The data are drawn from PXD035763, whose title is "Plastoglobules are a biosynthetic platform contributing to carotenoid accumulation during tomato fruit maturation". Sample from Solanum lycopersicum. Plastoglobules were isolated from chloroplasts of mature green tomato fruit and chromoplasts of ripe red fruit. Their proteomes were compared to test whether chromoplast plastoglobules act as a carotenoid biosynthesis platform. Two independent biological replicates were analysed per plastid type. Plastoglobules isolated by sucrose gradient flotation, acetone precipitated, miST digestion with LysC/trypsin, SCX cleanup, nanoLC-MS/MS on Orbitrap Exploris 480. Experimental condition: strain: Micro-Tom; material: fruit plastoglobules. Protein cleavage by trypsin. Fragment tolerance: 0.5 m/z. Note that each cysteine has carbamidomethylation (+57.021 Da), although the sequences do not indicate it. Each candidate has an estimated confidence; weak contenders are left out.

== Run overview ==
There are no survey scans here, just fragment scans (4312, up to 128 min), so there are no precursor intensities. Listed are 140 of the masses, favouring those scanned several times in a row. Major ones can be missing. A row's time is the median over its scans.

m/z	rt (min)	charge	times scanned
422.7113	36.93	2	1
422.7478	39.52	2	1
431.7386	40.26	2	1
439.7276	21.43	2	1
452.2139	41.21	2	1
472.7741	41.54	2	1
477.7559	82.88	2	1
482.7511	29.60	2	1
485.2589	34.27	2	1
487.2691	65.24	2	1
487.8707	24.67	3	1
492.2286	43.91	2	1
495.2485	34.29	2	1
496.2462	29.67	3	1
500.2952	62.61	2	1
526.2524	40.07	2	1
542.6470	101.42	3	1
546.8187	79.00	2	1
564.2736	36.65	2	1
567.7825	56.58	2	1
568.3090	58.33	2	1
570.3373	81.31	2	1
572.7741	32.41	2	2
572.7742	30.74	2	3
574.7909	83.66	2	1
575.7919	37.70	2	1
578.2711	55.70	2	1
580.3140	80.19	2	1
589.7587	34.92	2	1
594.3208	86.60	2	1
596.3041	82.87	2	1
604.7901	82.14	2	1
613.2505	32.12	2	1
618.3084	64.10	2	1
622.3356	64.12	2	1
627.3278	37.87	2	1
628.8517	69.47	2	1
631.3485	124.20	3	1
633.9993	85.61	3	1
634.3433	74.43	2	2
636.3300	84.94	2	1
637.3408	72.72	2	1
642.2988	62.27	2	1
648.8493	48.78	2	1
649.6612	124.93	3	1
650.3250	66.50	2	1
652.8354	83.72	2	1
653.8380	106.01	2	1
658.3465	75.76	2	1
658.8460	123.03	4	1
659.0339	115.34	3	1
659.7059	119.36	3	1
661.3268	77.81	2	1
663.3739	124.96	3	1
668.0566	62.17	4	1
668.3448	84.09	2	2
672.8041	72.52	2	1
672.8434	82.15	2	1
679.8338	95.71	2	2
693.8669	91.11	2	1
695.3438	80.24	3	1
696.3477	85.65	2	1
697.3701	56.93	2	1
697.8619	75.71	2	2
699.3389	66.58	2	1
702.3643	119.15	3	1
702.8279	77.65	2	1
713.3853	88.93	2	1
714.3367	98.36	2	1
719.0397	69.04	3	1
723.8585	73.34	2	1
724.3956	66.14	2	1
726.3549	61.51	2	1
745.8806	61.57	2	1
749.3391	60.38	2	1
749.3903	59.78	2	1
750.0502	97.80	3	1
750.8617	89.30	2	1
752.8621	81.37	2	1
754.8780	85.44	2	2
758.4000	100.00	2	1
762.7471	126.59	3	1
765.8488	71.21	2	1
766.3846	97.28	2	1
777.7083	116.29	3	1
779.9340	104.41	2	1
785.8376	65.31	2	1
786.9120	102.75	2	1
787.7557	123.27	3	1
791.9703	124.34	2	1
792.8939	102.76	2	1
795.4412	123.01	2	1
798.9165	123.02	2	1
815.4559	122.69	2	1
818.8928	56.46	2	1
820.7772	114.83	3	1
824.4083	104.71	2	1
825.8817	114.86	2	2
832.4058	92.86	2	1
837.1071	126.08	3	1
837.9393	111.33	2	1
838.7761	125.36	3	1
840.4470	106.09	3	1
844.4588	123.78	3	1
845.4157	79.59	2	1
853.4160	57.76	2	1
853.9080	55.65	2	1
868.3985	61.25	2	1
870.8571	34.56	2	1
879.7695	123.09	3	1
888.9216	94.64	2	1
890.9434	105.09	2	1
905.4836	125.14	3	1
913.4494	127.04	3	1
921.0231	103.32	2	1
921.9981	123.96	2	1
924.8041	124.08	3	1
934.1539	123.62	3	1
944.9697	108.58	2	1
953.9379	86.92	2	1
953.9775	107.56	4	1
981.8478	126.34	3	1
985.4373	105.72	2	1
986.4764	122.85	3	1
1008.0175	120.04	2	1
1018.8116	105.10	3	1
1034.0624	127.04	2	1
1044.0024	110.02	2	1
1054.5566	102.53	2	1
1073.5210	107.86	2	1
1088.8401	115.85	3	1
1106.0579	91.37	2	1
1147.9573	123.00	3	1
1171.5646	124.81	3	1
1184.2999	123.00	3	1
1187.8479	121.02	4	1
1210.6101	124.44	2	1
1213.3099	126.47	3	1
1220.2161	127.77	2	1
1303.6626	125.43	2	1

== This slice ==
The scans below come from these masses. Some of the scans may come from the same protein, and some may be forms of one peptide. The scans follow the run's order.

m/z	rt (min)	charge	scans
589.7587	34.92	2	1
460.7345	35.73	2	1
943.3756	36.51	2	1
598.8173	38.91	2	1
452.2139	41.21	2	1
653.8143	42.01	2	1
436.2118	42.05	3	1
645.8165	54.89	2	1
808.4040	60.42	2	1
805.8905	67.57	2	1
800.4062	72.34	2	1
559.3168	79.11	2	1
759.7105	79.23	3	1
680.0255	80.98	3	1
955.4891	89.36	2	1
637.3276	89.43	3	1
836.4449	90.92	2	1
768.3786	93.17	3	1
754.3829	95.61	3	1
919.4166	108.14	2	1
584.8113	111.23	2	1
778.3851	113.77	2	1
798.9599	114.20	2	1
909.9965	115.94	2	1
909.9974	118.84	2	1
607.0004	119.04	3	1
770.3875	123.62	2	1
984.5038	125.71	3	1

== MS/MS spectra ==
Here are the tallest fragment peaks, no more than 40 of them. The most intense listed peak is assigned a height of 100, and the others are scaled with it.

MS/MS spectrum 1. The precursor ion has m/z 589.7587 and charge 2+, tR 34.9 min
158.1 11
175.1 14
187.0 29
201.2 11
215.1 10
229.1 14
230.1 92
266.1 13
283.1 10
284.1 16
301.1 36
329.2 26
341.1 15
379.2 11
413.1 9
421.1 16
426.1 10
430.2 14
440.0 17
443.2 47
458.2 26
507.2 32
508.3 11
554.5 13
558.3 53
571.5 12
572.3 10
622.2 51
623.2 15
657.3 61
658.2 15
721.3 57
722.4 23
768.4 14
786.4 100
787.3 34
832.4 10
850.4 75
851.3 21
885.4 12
Possible identities: {"GGDVEVDQGM(+15.99)R": 0.99}
From: Uncharacterized protein (LOC101264635, A0A3Q7GZI0)
Explained peaks:
158.1	y1-NH3
175.1	y1
230.1	b3
301.1	a4
329.2	b4
379.2	y3
430.2	a5
458.2	b5
507.2	y4
508.3	y4 13C
622.2	y5
623.2	y5 13C
721.3	y6
722.4	y6 13C
850.4	y7
851.3	y7 13C

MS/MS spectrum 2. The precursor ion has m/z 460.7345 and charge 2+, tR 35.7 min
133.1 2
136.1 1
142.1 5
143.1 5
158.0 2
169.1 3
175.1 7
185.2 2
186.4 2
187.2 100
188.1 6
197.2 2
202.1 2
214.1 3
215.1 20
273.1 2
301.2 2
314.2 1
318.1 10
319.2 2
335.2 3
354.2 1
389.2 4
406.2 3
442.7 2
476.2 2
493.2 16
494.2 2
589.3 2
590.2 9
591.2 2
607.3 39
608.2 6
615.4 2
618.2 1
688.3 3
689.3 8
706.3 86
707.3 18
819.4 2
Possible identities: {"TIVNSACR": 0.99}
From: Uncharacterized protein (LOC101264635, A0A3Q7GZI0)
Explained peaks:
175.1	y1
187.2	a2
197.2	b2-H2O
215.1	b2
314.2	b3
318.1	y2-NH3
335.2	y2
389.2	y3-NH3
406.2	y3
476.2	y4-NH3
493.2	y4
494.2	y4 13C
589.3	y5-H2O
590.2	y5-NH3
591.2	y5-NH3 13C
607.3	y5
608.2	y5 13C
688.3	y6-H2O
689.3	y6-NH3
706.3	y6
707.3	y6 13C
819.4	y7

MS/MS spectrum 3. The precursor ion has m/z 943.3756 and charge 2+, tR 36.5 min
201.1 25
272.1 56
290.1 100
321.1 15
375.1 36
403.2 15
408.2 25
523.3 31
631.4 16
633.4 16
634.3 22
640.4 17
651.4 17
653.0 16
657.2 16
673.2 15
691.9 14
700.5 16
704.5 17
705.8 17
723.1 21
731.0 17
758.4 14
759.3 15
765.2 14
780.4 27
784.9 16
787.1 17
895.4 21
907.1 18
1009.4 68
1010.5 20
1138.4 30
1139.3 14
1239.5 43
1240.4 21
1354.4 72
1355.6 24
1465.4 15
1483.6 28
Possible identities: {"SSDIEDTENDEQDSSSK": 0.99}
From: Rieske domain-containing protein (LOC543677, A0A3Q7JNY6)
Explained peaks:
272.1	b3-H2O
290.1	b3
321.1	y3
375.1	a4
403.2	b4
408.2	y4
523.3	y5
634.3	y6-NH3
651.4	y6
780.4	y7
895.4	y8
1009.4	y9
1010.5	y9 13C
1138.4	y10
1139.3	y10 13C
1239.5	y11
1240.4	y11 13C
1354.4	y12
1355.6	y12 13C
1483.6	y13

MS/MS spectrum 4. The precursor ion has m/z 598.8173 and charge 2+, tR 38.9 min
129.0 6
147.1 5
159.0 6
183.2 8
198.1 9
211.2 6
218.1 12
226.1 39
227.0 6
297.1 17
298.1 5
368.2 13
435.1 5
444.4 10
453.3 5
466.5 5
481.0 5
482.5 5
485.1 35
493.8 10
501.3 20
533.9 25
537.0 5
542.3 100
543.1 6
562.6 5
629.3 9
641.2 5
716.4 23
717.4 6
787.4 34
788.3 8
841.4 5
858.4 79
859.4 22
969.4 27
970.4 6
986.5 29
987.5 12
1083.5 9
Possible identities: {"IPQAASQGPEAK": 0.99}
From: Rieske domain-containing protein (LOC543677, A0A3Q7JNY6)
Explained peaks:
129.0	y1-H2O
147.1	y1
183.2	a2
211.2	b2
218.1	y2
444.4	y4
453.3	a5
493.8	y10(2+)
501.3	y5
542.3	y11(2+)
629.3	y6
716.4	y7
717.4	y7 13C
787.4	y8
788.3	y8 13C
841.4	y9-NH3
858.4	y9
859.4	y9 13C
969.4	y10-NH3
970.4	y10-NH3 13C
986.5	y10
987.5	y10 13C
1083.5	y11

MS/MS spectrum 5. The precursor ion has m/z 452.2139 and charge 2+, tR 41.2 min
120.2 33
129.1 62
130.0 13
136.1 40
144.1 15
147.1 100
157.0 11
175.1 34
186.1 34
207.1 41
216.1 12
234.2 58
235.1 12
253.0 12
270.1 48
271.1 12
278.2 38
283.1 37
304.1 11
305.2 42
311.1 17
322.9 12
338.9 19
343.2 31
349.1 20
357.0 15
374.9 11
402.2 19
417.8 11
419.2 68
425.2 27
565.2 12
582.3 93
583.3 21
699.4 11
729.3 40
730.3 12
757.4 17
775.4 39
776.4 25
Possible identities: {"SSFYNASK": 0.99}
From: Uncharacterized protein (LOC101264635, A0A3Q7GZI0)
Explained peaks:
120.2	imm(F)
129.1	y1-H2O
136.1	imm(Y)
147.1	y1 or a2
157.0	b2-H2O
175.1	b2
216.1	y2-H2O
234.2	y2
304.1	b3-H2O
305.2	y3
402.2	y4-NH3
419.2	y4
582.3	y5
583.3	y5 13C
729.3	y6
730.3	y6 13C
757.4	b7

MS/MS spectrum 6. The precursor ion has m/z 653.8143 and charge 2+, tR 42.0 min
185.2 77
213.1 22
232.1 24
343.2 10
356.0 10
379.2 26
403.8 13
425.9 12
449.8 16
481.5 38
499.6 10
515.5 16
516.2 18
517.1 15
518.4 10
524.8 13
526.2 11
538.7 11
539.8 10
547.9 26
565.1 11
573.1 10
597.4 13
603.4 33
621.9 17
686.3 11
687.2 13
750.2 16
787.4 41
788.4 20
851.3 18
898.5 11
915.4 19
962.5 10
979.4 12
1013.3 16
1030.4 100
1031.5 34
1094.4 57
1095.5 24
Possible identities: {"IVDQTM(+15.99)SHFGR": 0.99}
From: Uncharacterized protein (LOC101264635, A0A3Q7GZI0)
Explained peaks:
185.2	a2
213.1	b2
232.1	y2
379.2	y3
516.2	y4
538.7	y9-H2O(2+) or b9(2+)
547.9	y9(2+)
597.4	y10(2+)
603.4	y5
686.3	b6-H2O
687.2	b6-NH3
750.2	y6
851.3	y7
979.4	y8
1094.4	y9
1095.5	y9 13C

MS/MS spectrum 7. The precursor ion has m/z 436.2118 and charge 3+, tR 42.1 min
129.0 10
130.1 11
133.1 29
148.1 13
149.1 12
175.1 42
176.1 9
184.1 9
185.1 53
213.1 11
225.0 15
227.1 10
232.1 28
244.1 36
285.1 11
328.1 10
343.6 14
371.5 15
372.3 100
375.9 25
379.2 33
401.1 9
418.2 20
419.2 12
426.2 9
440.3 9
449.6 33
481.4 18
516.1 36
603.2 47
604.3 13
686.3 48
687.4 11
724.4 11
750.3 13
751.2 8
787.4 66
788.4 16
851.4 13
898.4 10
The same neutral mass as scan 6, at another charge and at about the same time. Recurring here: that scan's b2, y2, y3, y4, y5, y6 and y7.
Possible identities: {"IVDQTM(+15.99)SHFGR": 0.99}
From: Uncharacterized protein (LOC101264635, A0A3Q7GZI0)
Explained peaks:
175.1	y1
185.1	a2
213.1	b2
232.1	y2
328.1	b3
343.6	b6-H2O(2+)
375.9	y6(2+)
379.2	y3
426.2	y7(2+)
481.4	y8-H2O(2+)
516.1	y4
603.2	y5
604.3	y5 13C
750.3	y6
751.2	y6 13C
851.4	y7

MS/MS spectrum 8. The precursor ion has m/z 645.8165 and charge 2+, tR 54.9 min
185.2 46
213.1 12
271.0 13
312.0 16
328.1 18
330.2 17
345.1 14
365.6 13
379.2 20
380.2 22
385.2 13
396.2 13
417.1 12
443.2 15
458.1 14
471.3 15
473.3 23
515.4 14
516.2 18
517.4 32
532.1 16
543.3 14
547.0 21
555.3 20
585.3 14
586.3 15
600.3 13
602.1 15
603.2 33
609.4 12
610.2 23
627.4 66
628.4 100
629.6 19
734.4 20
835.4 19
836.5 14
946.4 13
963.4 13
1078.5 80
Relative to scan 7, this peptide measures about 16.00 Da lighter. The peaks in common include scan 7's b2, b3, y3, y4 and y5. Shifted by that mass: scan 7's y6 to 734.4, y7 to 835.4.
Possible identities: {"IVDQTMSHFGR": 0.99}
From: Uncharacterized protein (LOC101264635, A0A3Q7GZI0)
Explained peaks:
185.2	a2
213.1	b2
328.1	b3
379.2	y3
473.3	y8-H2O(2+)
516.2	y4
585.3	y5-H2O
586.3	y5-NH3
603.2	y5
734.4	y6
835.4	y7
946.4	y8-NH3
963.4	y8
1078.5	y9

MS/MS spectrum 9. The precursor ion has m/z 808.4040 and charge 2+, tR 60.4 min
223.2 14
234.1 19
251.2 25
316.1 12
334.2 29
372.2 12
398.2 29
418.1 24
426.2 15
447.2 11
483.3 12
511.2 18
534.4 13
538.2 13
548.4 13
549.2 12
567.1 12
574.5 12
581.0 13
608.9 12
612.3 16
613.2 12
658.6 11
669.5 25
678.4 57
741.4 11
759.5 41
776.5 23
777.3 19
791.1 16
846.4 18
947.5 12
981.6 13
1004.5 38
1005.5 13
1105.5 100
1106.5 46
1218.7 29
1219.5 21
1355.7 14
Possible identities: {"LM(+15.99)HLTGTSPEDALSK": 0.99}
From: Uncharacterized protein (LOC101264635, A0A3Q7GZI0)
Explained peaks:
234.1	y2
398.2	b3
418.1	y4
483.3	a4
511.2	b4
612.3	b5
669.5	y13-H2O(2+) or b6
678.4	y13(2+)
741.4	y7-H2O
759.5	y7
846.4	y8
947.5	y9
1004.5	y10
1005.5	y10 13C
1105.5	y11
1106.5	y11 13C
1218.7	y12
1219.5	y12 13C
1355.7	y13

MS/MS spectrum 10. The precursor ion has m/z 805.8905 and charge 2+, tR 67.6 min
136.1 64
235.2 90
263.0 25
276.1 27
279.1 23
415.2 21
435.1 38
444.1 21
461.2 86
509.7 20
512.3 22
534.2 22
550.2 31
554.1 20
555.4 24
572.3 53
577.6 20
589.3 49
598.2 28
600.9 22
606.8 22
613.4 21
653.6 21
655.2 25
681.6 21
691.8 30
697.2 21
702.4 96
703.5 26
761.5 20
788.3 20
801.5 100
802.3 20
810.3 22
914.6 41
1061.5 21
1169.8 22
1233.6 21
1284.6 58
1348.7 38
Possible identities: {"VYDGDM(+15.99)IVLQGQEK": 0.99}
From: Rieske domain-containing protein (LOC543677, A0A3Q7JNY6)
Explained peaks:
136.1	imm(Y)
235.2	a2
263.0	b2
276.1	y2
435.1	b4
461.2	y4
550.2	b5
572.3	y5-NH3
589.3	y5
697.2	b6
702.4	y6
703.5	y6 13C
801.5	y7
802.3	y7 13C
810.3	b7
914.6	y8
1061.5	y9
1233.6	y11
1348.7	y12

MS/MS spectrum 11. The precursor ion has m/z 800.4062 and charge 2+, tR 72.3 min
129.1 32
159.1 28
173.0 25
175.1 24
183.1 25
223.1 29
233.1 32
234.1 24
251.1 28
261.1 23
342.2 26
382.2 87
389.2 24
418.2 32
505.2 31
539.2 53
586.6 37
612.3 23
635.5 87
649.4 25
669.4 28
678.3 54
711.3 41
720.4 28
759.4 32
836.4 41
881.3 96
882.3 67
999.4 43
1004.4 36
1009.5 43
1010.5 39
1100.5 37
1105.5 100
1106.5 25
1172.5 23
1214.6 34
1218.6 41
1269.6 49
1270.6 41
Relative to scan 9, this peptide measures about 16.00 Da lighter. Shared peaks include that scan's y2, y4, y7, y10, y11, y12 and y13(2+). Shifted by that mass: that scan's b3 to 382.2.
Possible identities: {"LMHLTGTSPEDALSK": 0.99}
From: Uncharacterized protein (LOC101264635, A0A3Q7GZI0)
Explained peaks:
129.1	y1-H2O
234.1	y2
382.2	b3
418.2	y4
669.4	y13-H2O(2+)
678.3	y13(2+)
759.4	y7
1004.4	y10
1105.5	y11
1106.5	y11 13C
1218.6	y12

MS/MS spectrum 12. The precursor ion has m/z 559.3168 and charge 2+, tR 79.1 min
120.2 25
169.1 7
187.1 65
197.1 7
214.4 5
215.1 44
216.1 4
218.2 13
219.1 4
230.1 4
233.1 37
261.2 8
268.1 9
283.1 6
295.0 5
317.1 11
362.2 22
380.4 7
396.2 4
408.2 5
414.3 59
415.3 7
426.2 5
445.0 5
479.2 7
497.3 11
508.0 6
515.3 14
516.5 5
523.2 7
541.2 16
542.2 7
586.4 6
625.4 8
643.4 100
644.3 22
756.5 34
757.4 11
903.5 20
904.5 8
Possible identities: {"DVFIGATPVAK": 0.99}
From: Uncharacterized protein (LOC101264635, A0A3Q7GZI0)
Explained peaks:
120.2	imm(F)
187.1	a2
197.1	b2-H2O
215.1	b2
218.2	y2
317.1	y3
362.2	b3
396.2	y4-H2O
414.3	y4
415.3	y4 13C
497.3	y5-H2O
515.3	y5
516.5	y5 13C
586.4	y6
625.4	y7-H2O
643.4	y7
644.3	y7 13C
756.5	y8
757.4	y8 13C
903.5	y9
904.5	y9 13C

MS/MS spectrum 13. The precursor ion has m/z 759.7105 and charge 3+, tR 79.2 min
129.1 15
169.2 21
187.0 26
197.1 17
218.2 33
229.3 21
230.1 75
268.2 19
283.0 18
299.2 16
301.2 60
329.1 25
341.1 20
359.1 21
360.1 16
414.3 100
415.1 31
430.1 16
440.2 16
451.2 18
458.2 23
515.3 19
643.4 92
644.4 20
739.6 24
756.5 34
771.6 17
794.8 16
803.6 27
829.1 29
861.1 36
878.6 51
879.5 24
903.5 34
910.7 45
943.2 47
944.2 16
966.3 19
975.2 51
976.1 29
Relative to scan 1, this peptide measures about 1098.61 Da heavier. Shared peaks include that scan's b3, b4 and b5.
Possible identities: {"GGDVEVDQGM(+15.99)RDVFIGATPVAK": 0.99}
From: Uncharacterized protein (LOC101264635, A0A3Q7GZI0)
Explained peaks:
129.1	y1-H2O
218.2	y2
230.1	b3
299.2	y3-H2O
301.2	a4
329.1	b4
414.3	y4
415.1	y4 13C
440.2	b5-H2O
458.2	b5
515.3	y5
643.4	y7
644.4	y7 13C
739.6	y14(2+)
756.5	y8
803.6	y15(2+)
861.1	y16(2+)
903.5	y9
910.7	y17(2+)
975.2	y18(2+)

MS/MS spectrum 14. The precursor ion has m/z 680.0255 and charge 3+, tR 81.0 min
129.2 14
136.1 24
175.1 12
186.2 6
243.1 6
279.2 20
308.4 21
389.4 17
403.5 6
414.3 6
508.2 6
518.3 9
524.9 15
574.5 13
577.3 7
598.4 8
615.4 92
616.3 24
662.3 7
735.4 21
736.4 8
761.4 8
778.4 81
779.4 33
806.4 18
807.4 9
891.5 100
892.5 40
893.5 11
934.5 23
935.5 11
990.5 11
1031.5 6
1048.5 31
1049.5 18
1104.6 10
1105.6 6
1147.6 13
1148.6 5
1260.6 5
Possible identities: {"KVADYTGAQNVLYPETIR": 0.99}
From: Uncharacterized protein (LOC101264635, A0A3Q7GZI0)
Explained peaks:
136.1	imm(Y)
175.1	y1
186.2	y3-H2O(2+)
308.4	y5(2+)
389.4	y3
414.3	b4
518.3	y4
524.9	b10(2+)
574.5	b11(2+)
577.3	b5
598.4	y5-NH3
615.4	y5
616.3	y5 13C
735.4	b7
736.4	b7 13C
778.4	y6
779.4	y6 13C
806.4	b8
807.4	b8 13C
891.5	y7
892.5	y7 13C
934.5	b9
935.5	b9 13C
990.5	y8
1031.5	b10-NH3
1048.5	b10
1049.5	b10 13C
1104.6	y9
1105.6	y9 13C
1147.6	b11
1148.6	b11 13C
1260.6	b12

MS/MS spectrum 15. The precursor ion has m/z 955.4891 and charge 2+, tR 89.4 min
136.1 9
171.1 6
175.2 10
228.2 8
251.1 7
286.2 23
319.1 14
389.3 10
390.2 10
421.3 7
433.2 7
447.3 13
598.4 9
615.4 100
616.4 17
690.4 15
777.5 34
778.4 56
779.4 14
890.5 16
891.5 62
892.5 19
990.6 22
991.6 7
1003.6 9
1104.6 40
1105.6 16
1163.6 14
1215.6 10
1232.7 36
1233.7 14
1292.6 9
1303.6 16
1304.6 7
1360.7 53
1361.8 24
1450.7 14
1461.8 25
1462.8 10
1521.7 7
Compared with scan 14, the neutral mass is about 128.09 Da lighter. Recurring here: scan 14's y1, y3, y5, y6, y7, y8 and y9. Moved by the same mass: scan 14's b4 to 286.2 (b3 here).
Possible identities: {"VADYTGAQNVLYPETIR": 0.99}
From: Uncharacterized protein (LOC101264635, A0A3Q7GZI0)
Explained peaks:
136.1	imm(Y)
171.1	b2
175.2	y1
286.2	b3
389.3	y3
421.3	a4
598.4	y5-NH3
615.4	y5
616.4	y5 13C
778.4	y6
779.4	y6 13C
891.5	y7
892.5	y7 13C
990.6	y8
1104.6	y9
1105.6	y9 13C
1215.6	y10-NH3
1232.7	y10
1233.7	y10 13C
1303.6	y11
1304.6	y11 13C
1360.7	y12
1361.8	y12 13C
1461.8	y13
1462.8	y13 13C
1521.7	b14

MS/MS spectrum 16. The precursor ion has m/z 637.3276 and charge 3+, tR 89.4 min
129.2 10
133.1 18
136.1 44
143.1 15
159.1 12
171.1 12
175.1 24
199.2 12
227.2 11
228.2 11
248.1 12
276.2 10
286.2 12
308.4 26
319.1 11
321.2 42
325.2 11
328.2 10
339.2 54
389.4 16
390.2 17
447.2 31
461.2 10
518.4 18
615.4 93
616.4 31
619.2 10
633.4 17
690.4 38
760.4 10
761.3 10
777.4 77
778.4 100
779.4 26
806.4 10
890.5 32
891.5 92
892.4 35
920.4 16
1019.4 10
The same neutral mass as scan 15, at another charge and at about the same time. The peaks in common include that scan's b2, b3, y1, y3, y5, y6 and y7.
Possible identities: {"VADYTGAQNVLYPETIR": 0.99}
From: Uncharacterized protein (LOC101264635, A0A3Q7GZI0)
Explained peaks:
136.1	imm(Y)
143.1	a2
171.1	b2
175.1	y1
286.2	b3
308.4	y5(2+)
389.4	y3
518.4	y4
615.4	y5
616.4	y5 13C
760.4	y6-H2O
778.4	y6
779.4	y6 13C
806.4	b8
891.5	y7
892.4	y7 13C
920.4	b9
1019.4	b10

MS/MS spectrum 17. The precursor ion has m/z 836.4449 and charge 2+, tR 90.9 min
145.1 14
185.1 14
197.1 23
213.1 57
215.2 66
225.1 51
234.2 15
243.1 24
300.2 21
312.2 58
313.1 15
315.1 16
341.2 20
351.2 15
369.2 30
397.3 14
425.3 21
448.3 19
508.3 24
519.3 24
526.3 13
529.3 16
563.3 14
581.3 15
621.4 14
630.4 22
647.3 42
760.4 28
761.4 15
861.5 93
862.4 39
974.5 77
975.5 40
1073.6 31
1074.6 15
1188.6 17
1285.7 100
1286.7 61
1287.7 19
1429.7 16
Possible identities: {"ELGSPDVITIQADVSK": 0.99}
From: Uncharacterized protein (LOC101264635, A0A3Q7GZI0)
Explained peaks:
215.2	a2
225.1	b2-H2O
234.2	y2
243.1	b2
300.2	b3
315.1	y3-H2O
369.2	b4-H2O
448.3	y4
519.3	y5
581.3	b6-H2O
630.4	y6-NH3
647.3	y6
760.4	y7
761.4	y7 13C
861.5	y8
862.4	y8 13C
974.5	y9
975.5	y9 13C
1073.6	y10
1074.6	y10 13C
1188.6	y11
1285.7	y12
1286.7	y12 13C
1429.7	y14

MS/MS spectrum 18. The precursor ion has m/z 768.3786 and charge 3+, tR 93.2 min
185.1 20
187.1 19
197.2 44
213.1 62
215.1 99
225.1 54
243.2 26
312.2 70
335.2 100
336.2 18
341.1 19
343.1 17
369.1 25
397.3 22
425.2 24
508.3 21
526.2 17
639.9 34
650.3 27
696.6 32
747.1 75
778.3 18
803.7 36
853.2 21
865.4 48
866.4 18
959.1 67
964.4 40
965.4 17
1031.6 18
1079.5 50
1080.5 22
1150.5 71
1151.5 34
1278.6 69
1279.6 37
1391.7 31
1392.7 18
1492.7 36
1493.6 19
Compared with scan 17, this peptide measures about 631.24 Da heavier. Recurring here: that scan's b2. Shifted by that mass: scan 17's y2 to 865.4 (y7 here), y4 to 1079.5 (y9 here), y5 to 1150.5 (y10 here), y6 to 1278.6 (y11 here), y7 to 1391.7 (y12 here).
Possible identities: {"ELGSPDVITIQADVSKAEDCR": 0.99}
From: Uncharacterized protein (LOC101264635, A0A3Q7GZI0)
Explained peaks:
215.1	a2
225.1	b2-H2O
243.2	b2
335.2	y2
369.1	b4-H2O
639.9	y11(2+)
650.3	y5
696.6	y12(2+)
747.1	y13(2+)
778.3	y6
803.7	y14(2+)
853.2	y15(2+)
865.4	y7
866.4	y7 13C
959.1	y17(2+)
964.4	y8
965.4	y8 13C
1079.5	y9
1080.5	y9 13C
1150.5	y10
1151.5	y10 13C
1278.6	y11
1279.6	y11 13C
1391.7	y12
1392.7	y12 13C
1492.7	y13
1493.6	y13 13C

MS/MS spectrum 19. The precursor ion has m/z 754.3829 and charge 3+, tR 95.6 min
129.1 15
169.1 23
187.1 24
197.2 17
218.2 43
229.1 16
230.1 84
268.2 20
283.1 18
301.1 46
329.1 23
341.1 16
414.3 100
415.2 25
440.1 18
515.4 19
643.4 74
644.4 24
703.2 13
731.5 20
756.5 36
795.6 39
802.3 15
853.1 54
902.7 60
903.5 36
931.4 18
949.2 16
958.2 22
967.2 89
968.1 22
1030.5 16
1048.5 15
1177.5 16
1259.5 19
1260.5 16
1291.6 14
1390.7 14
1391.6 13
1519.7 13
Against scan 13, the neutral mass is about 15.98 Da lighter. The peaks in common include that scan's b3, b4, y2, y4, y5, y7, y8 and y9. Shifted by that mass, divided by the ion's charge: that scan's y14(2+) to 731.5, y15(2+) to 795.6, y16(2+) to 853.1, y17(2+) to 902.7, y18(2+) to 967.2.
Possible identities: {"GGDVEVDQGMRDVFIGATPVAK": 0.99}
From: Uncharacterized protein (LOC101264635, A0A3Q7GZI0)
Explained peaks:
129.1	y1-H2O
218.2	y2
230.1	b3
301.1	a4
329.1	b4
414.3	y4
415.2	y4 13C
440.1	b5-H2O
515.4	y5
643.4	y7
644.4	y7 13C
703.2	y13(2+)
731.5	y14(2+)
756.5	y8
795.6	y15(2+)
853.1	y16(2+)
902.7	y17(2+)
903.5	y9
958.2	y18-H2O(2+)
967.2	y18(2+)
1259.5	b12
1260.5	b12 13C

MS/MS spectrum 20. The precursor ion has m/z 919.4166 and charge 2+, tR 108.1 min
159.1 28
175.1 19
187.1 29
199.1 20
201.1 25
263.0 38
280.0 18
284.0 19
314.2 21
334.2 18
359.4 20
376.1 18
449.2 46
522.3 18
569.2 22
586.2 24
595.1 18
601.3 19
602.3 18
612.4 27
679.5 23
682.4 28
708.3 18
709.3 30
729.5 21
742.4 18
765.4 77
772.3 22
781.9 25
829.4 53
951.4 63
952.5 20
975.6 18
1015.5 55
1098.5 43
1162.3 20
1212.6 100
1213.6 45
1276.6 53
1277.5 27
Possible identities: {"SVM(+15.99)DINFWGSVYM(+15.99)TR": 0.99}
From: Uncharacterized protein (LOC101264635, A0A3Q7GZI0)
Explained peaks:
175.1	y1
187.1	b2
334.2	b3
449.2	b4
569.2	y4-NH3
586.2	y4
772.3	y6
829.4	y7
1015.5	y8
1276.6	y10
1277.5	y10 13C

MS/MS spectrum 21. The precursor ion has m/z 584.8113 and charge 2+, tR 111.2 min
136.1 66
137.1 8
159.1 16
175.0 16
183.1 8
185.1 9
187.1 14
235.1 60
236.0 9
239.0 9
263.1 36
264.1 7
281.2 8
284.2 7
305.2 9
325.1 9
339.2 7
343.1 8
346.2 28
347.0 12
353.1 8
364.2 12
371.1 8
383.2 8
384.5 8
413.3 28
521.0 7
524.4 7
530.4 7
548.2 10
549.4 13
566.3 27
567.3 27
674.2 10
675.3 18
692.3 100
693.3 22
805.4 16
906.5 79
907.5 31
Possible identities: {"YVTIPSWFR": 0.99}
From: Uncharacterized protein (LOC101264635, A0A3Q7GZI0)
Explained peaks:
159.1	imm(W)
175.0	y1
235.1	a2
263.1	b2
305.2	y2-NH3
346.2	b3-H2O
364.2	b3
674.2	y5-H2O
675.3	y5-NH3
692.3	y5
693.3	y5 13C
805.4	y6
906.5	y7
907.5	y7 13C

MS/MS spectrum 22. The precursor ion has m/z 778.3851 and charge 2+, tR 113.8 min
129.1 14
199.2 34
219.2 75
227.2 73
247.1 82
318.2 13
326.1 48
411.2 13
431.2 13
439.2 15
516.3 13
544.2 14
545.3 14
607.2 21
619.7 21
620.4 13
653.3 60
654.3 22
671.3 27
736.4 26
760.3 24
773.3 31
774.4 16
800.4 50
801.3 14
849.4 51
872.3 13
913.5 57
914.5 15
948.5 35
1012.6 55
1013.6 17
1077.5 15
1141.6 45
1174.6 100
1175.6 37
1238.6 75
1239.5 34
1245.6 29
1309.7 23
Possible identities: {"VFAPEVLEWM(+15.99)YR": 0.99}
From: Uncharacterized protein (LOC101264635, A0A3Q7GZI0)
Explained peaks:
219.2	a2
247.1	b2
318.2	b3
516.3	a5
544.2	b5
619.7	y9(2+)
653.3	y4-H2O
671.3	y4
800.4	y5
801.3	y5 13C
913.5	y6
914.5	y6 13C
1012.6	y7
1013.6	y7 13C
1141.6	y8
1238.6	y9
1239.5	y9 13C
1309.7	y10

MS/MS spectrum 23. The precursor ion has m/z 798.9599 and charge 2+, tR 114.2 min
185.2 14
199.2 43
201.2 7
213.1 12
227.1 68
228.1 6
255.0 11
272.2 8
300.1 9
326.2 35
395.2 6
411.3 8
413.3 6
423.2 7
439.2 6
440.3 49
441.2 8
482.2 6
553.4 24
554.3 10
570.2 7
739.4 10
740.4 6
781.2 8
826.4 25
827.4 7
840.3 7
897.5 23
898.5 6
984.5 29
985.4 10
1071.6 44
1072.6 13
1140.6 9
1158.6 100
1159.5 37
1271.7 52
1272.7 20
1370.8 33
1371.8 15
Possible identities: {"IIVLSSSASWLPAPR": 0.99}
From: Uncharacterized protein (LOC101264635, A0A3Q7GZI0)
Explained peaks:
199.2	a2
227.1	b2
255.0	y2-NH3
272.2	y2
326.2	b3
411.3	a4
423.2	y4-NH3
439.2	b4
440.3	y4
441.2	y4 13C
553.4	y5
554.3	y5 13C
739.4	y6
740.4	y6 13C
826.4	y7
827.4	y7 13C
897.5	y8
898.5	y8 13C
984.5	y9
985.4	y9 13C
1071.6	y10
1072.6	y10 13C
1140.6	y11-H2O
1158.6	y11
1159.5	y11 13C
1271.7	y12
1272.7	y12 13C
1370.8	y13
1371.8	y13 13C

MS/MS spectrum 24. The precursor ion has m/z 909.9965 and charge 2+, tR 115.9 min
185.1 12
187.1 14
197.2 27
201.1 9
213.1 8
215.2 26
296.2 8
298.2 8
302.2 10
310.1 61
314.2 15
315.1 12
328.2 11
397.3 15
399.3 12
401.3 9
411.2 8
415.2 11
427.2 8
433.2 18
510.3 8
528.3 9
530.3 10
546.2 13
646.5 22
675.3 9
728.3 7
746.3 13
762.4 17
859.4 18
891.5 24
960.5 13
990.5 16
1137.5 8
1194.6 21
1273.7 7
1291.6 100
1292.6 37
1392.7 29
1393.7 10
Possible identities: {"ITLVTPGFVESELTQGK": 0.75, "ITLVTPGFVESEITQGK": 0.25}
The sequence fits with Ile and with Leu.
From: Uncharacterized protein (LOC101264635, A0A3Q7GZI0)
Explained peaks (best match):
187.1	a2 or y2-NH3
197.2	b2-H2O
215.2	b2
310.1	b3-H2O
314.2	y3-H2O
328.2	b3
399.3	a4
415.2	y4-H2O
427.2	b4
433.2	y4
510.3	b5-H2O
528.3	b5 or y5-H2O
546.2	y5
646.5	y12(2+)
675.3	y6
746.3	y14(2+)
762.4	y7
891.5	y8
990.5	y9
1137.5	y10
1194.6	y11
1291.6	y12
1292.6	y12 13C
1392.7	y13
1393.7	y13 13C

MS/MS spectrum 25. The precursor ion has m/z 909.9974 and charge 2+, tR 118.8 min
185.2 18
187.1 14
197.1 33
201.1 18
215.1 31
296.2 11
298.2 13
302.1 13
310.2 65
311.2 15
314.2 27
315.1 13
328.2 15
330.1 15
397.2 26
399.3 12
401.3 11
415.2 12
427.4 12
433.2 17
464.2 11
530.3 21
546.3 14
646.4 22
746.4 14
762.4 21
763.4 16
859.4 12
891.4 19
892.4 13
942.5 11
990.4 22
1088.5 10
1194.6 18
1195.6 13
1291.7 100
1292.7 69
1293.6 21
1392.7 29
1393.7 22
Possible identities: {"ITLVTPGFVESELTQGK": 0.75, "ITLVTPGFVESEITQGK": 0.25}
The sequence fits with Ile and with Leu.
From: Uncharacterized protein (LOC101264635, A0A3Q7GZI0)
Explained peaks (best match):
187.1	a2 or y2-NH3
197.1	b2-H2O
215.1	b2
310.2	b3-H2O
314.2	y3-H2O
328.2	b3
399.3	a4
415.2	y4-H2O
427.4	b4
433.2	y4
546.3	y5
646.4	y12(2+)
746.4	y14(2+)
762.4	y7
891.4	y8
892.4	y8 13C
990.4	y9
1194.6	y11
1195.6	y11 13C
1291.7	y12
1292.7	y12 13C
1392.7	y13
1393.7	y13 13C

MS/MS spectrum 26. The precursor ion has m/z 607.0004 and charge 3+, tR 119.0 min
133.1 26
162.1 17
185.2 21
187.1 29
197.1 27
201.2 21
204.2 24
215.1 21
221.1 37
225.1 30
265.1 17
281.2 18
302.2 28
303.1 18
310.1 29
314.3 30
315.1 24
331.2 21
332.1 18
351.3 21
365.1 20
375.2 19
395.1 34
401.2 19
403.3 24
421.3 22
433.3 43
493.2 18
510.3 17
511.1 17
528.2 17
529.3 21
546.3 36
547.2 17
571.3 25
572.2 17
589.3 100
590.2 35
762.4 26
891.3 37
Possible identities: {"ITLVTPGFVESELTQGK": 0.75, "ITLVTPGFVESEITQGK": 0.25}
The sequence fits with Ile and with Leu.
From: Uncharacterized protein (LOC101264635, A0A3Q7GZI0)
Explained peaks (best match):
187.1	a2
197.1	b2-H2O
204.2	y2
215.1	b2
310.1	b3-H2O
332.1	y3
433.3	y4
510.3	b5-H2O
528.2	b5 or y5-H2O
529.3	b10(2+) or y5-NH3
546.3	y5
547.2	y5 13C
762.4	y7
891.3	y8

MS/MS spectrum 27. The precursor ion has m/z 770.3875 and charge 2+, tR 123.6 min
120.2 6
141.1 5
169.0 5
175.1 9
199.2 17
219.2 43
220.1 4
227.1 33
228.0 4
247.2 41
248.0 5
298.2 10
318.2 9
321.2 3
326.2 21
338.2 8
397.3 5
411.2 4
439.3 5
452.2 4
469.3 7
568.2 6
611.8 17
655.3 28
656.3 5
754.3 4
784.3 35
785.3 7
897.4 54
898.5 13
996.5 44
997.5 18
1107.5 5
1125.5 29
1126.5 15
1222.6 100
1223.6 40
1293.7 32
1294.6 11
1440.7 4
Relative to scan 22, this peptide measures about 16.00 Da lighter. Recurring here: scan 22's b2 and b3. Shifted by that mass: scan 22's y4 to 655.3, y5 to 784.3, y6 to 897.4, y7 to 996.5, y8 to 1125.5.
Possible identities: {"VFAPEVLEWMYR": 0.99}
From: Uncharacterized protein (LOC101264635, A0A3Q7GZI0)
Explained peaks:
120.2	imm(F)
175.1	y1
219.2	a2
247.2	b2
318.2	b3
321.2	y2-NH3
338.2	y2
397.3	b4-H2O
452.2	y3-NH3
469.3	y3
611.8	y9(2+)
655.3	y4
656.3	y4 13C
784.3	y5
785.3	y5 13C
897.4	y6
898.5	y6 13C
996.5	y7
997.5	y7 13C
1107.5	y8-H2O
1125.5	y8
1126.5	y8 13C
1222.6	y9
1223.6	y9 13C
1293.7	y10
1294.6	y10 13C
1440.7	y11

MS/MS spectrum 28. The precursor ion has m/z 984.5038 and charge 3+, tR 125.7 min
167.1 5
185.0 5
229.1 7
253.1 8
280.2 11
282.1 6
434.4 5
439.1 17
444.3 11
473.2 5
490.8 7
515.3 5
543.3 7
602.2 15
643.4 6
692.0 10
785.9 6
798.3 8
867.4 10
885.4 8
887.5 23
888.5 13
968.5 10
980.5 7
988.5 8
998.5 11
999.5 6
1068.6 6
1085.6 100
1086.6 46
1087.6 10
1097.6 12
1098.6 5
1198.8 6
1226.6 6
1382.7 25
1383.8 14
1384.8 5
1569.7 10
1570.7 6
Possible identities: {"DHWYPVSLVEDLDPSLPTPFQLLNR": 0.99}
From: Rieske domain-containing protein (LOC543677, A0A3Q7JNY6)
Explained peaks:
253.1	b2
439.1	b3
444.3	y7(2+)
515.3	y4
543.3	y9(2+)
602.2	b4
692.0	y12(2+)
798.3	b6
867.4	b7-H2O
885.4	b7
887.5	y7
888.5	y7 13C
968.5	y17-H2O(2+)
980.5	b8-H2O
988.5	y8
998.5	b8
999.5	b8 13C
1085.6	y9
1086.6	y9 13C
1097.6	b9
1098.6	b9 13C
1198.8	y10
1226.6	b10
1382.7	y12
1383.8	y12 13C
1569.7	b13
1570.7	b13 13C

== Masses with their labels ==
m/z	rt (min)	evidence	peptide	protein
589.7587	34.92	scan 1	GGDVEVDQGM(+15.99)R	Uncharacterized protein (A0A3Q7GZI0)
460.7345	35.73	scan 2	TIVNSACR	Uncharacterized protein (A0A3Q7GZI0)
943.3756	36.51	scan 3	SSDIEDTENDEQDSSSK	Rieske domain-containing protein (A0A3Q7JNY6)
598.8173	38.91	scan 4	IPQAASQGPEAK	Rieske domain-containing protein (A0A3Q7JNY6)
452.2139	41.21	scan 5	SSFYNASK	Uncharacterized protein (A0A3Q7GZI0)
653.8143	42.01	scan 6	IVDQTM(+15.99)SHFGR	Uncharacterized protein (A0A3Q7GZI0)
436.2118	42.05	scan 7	IVDQTM(+15.99)SHFGR	Uncharacterized protein (A0A3Q7GZI0)
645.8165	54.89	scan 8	IVDQTMSHFGR	Uncharacterized protein (A0A3Q7GZI0)
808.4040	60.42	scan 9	LM(+15.99)HLTGTSPEDALSK	Uncharacterized protein (A0A3Q7GZI0)
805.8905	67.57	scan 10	VYDGDM(+15.99)IVLQGQEK	Rieske domain-containing protein (A0A3Q7JNY6)
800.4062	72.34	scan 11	LMHLTGTSPEDALSK	Uncharacterized protein (A0A3Q7GZI0)
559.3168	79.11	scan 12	DVFIGATPVAK	Uncharacterized protein (A0A3Q7GZI0)
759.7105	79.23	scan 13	GGDVEVDQGM(+15.99)RDVFIGATPVAK	Uncharacterized protein (A0A3Q7GZI0)
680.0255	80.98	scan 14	KVADYTGAQNVLYPETIR	Uncharacterized protein (A0A3Q7GZI0)
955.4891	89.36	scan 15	VADYTGAQNVLYPETIR	Uncharacterized protein (A0A3Q7GZI0)
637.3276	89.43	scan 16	VADYTGAQNVLYPETIR	Uncharacterized protein (A0A3Q7GZI0)
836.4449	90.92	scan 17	ELGSPDVITIQADVSK	Uncharacterized protein (A0A3Q7GZI0)
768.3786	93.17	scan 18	ELGSPDVITIQADVSKAEDCR	Uncharacterized protein (A0A3Q7GZI0)
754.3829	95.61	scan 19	GGDVEVDQGMRDVFIGATPVAK	Uncharacterized protein (A0A3Q7GZI0)
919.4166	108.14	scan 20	SVM(+15.99)DINFWGSVYM(+15.99)TR	Uncharacterized protein (A0A3Q7GZI0)
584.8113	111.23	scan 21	YVTIPSWFR	Uncharacterized protein (A0A3Q7GZI0)
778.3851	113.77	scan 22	VFAPEVLEWM(+15.99)YR	Uncharacterized protein (A0A3Q7GZI0)
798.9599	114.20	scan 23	IIVLSSSASWLPAPR	Uncharacterized protein (A0A3Q7GZI0)
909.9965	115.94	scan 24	ITLVTPGFVESELTQGK (I or L uncertain)	Uncharacterized protein (A0A3Q7GZI0)
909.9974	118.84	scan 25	ITLVTPGFVESELTQGK (I or L uncertain)	Uncharacterized protein (A0A3Q7GZI0)
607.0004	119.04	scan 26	ITLVTPGFVESELTQGK (I or L uncertain)	Uncharacterized protein (A0A3Q7GZI0)
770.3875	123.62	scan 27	VFAPEVLEWMYR	Uncharacterized protein (A0A3Q7GZI0)
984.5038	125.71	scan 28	DHWYPVSLVEDLDPSLPTPFQLLNR	Rieske domain-containing protein (A0A3Q7JNY6)

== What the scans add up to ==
- Scans 1, 2, 5, 6, 7, 8, 9, 11, 12, 13, 14, 15, 16, 17, 18, 19, 20, 21, 22, 23, 24, 25, 26 and 27: 16 peptides of Uncharacterized protein (LOC101264635, A0A3Q7GZI0). These scans cover residues 95-115, 117-127, 154-168, 181-203, 223-239, 244-265, 272-279, 283-291 and 298-342 of its 349 residues.
- Scans 3, 4, 10 and 28: 4 peptides of Rieske domain-containing protein (LOC543677, A0A3Q7JNY6). These scans cover residues 67-83, 88-112, 168-179 and 374-387 of its 537 residues.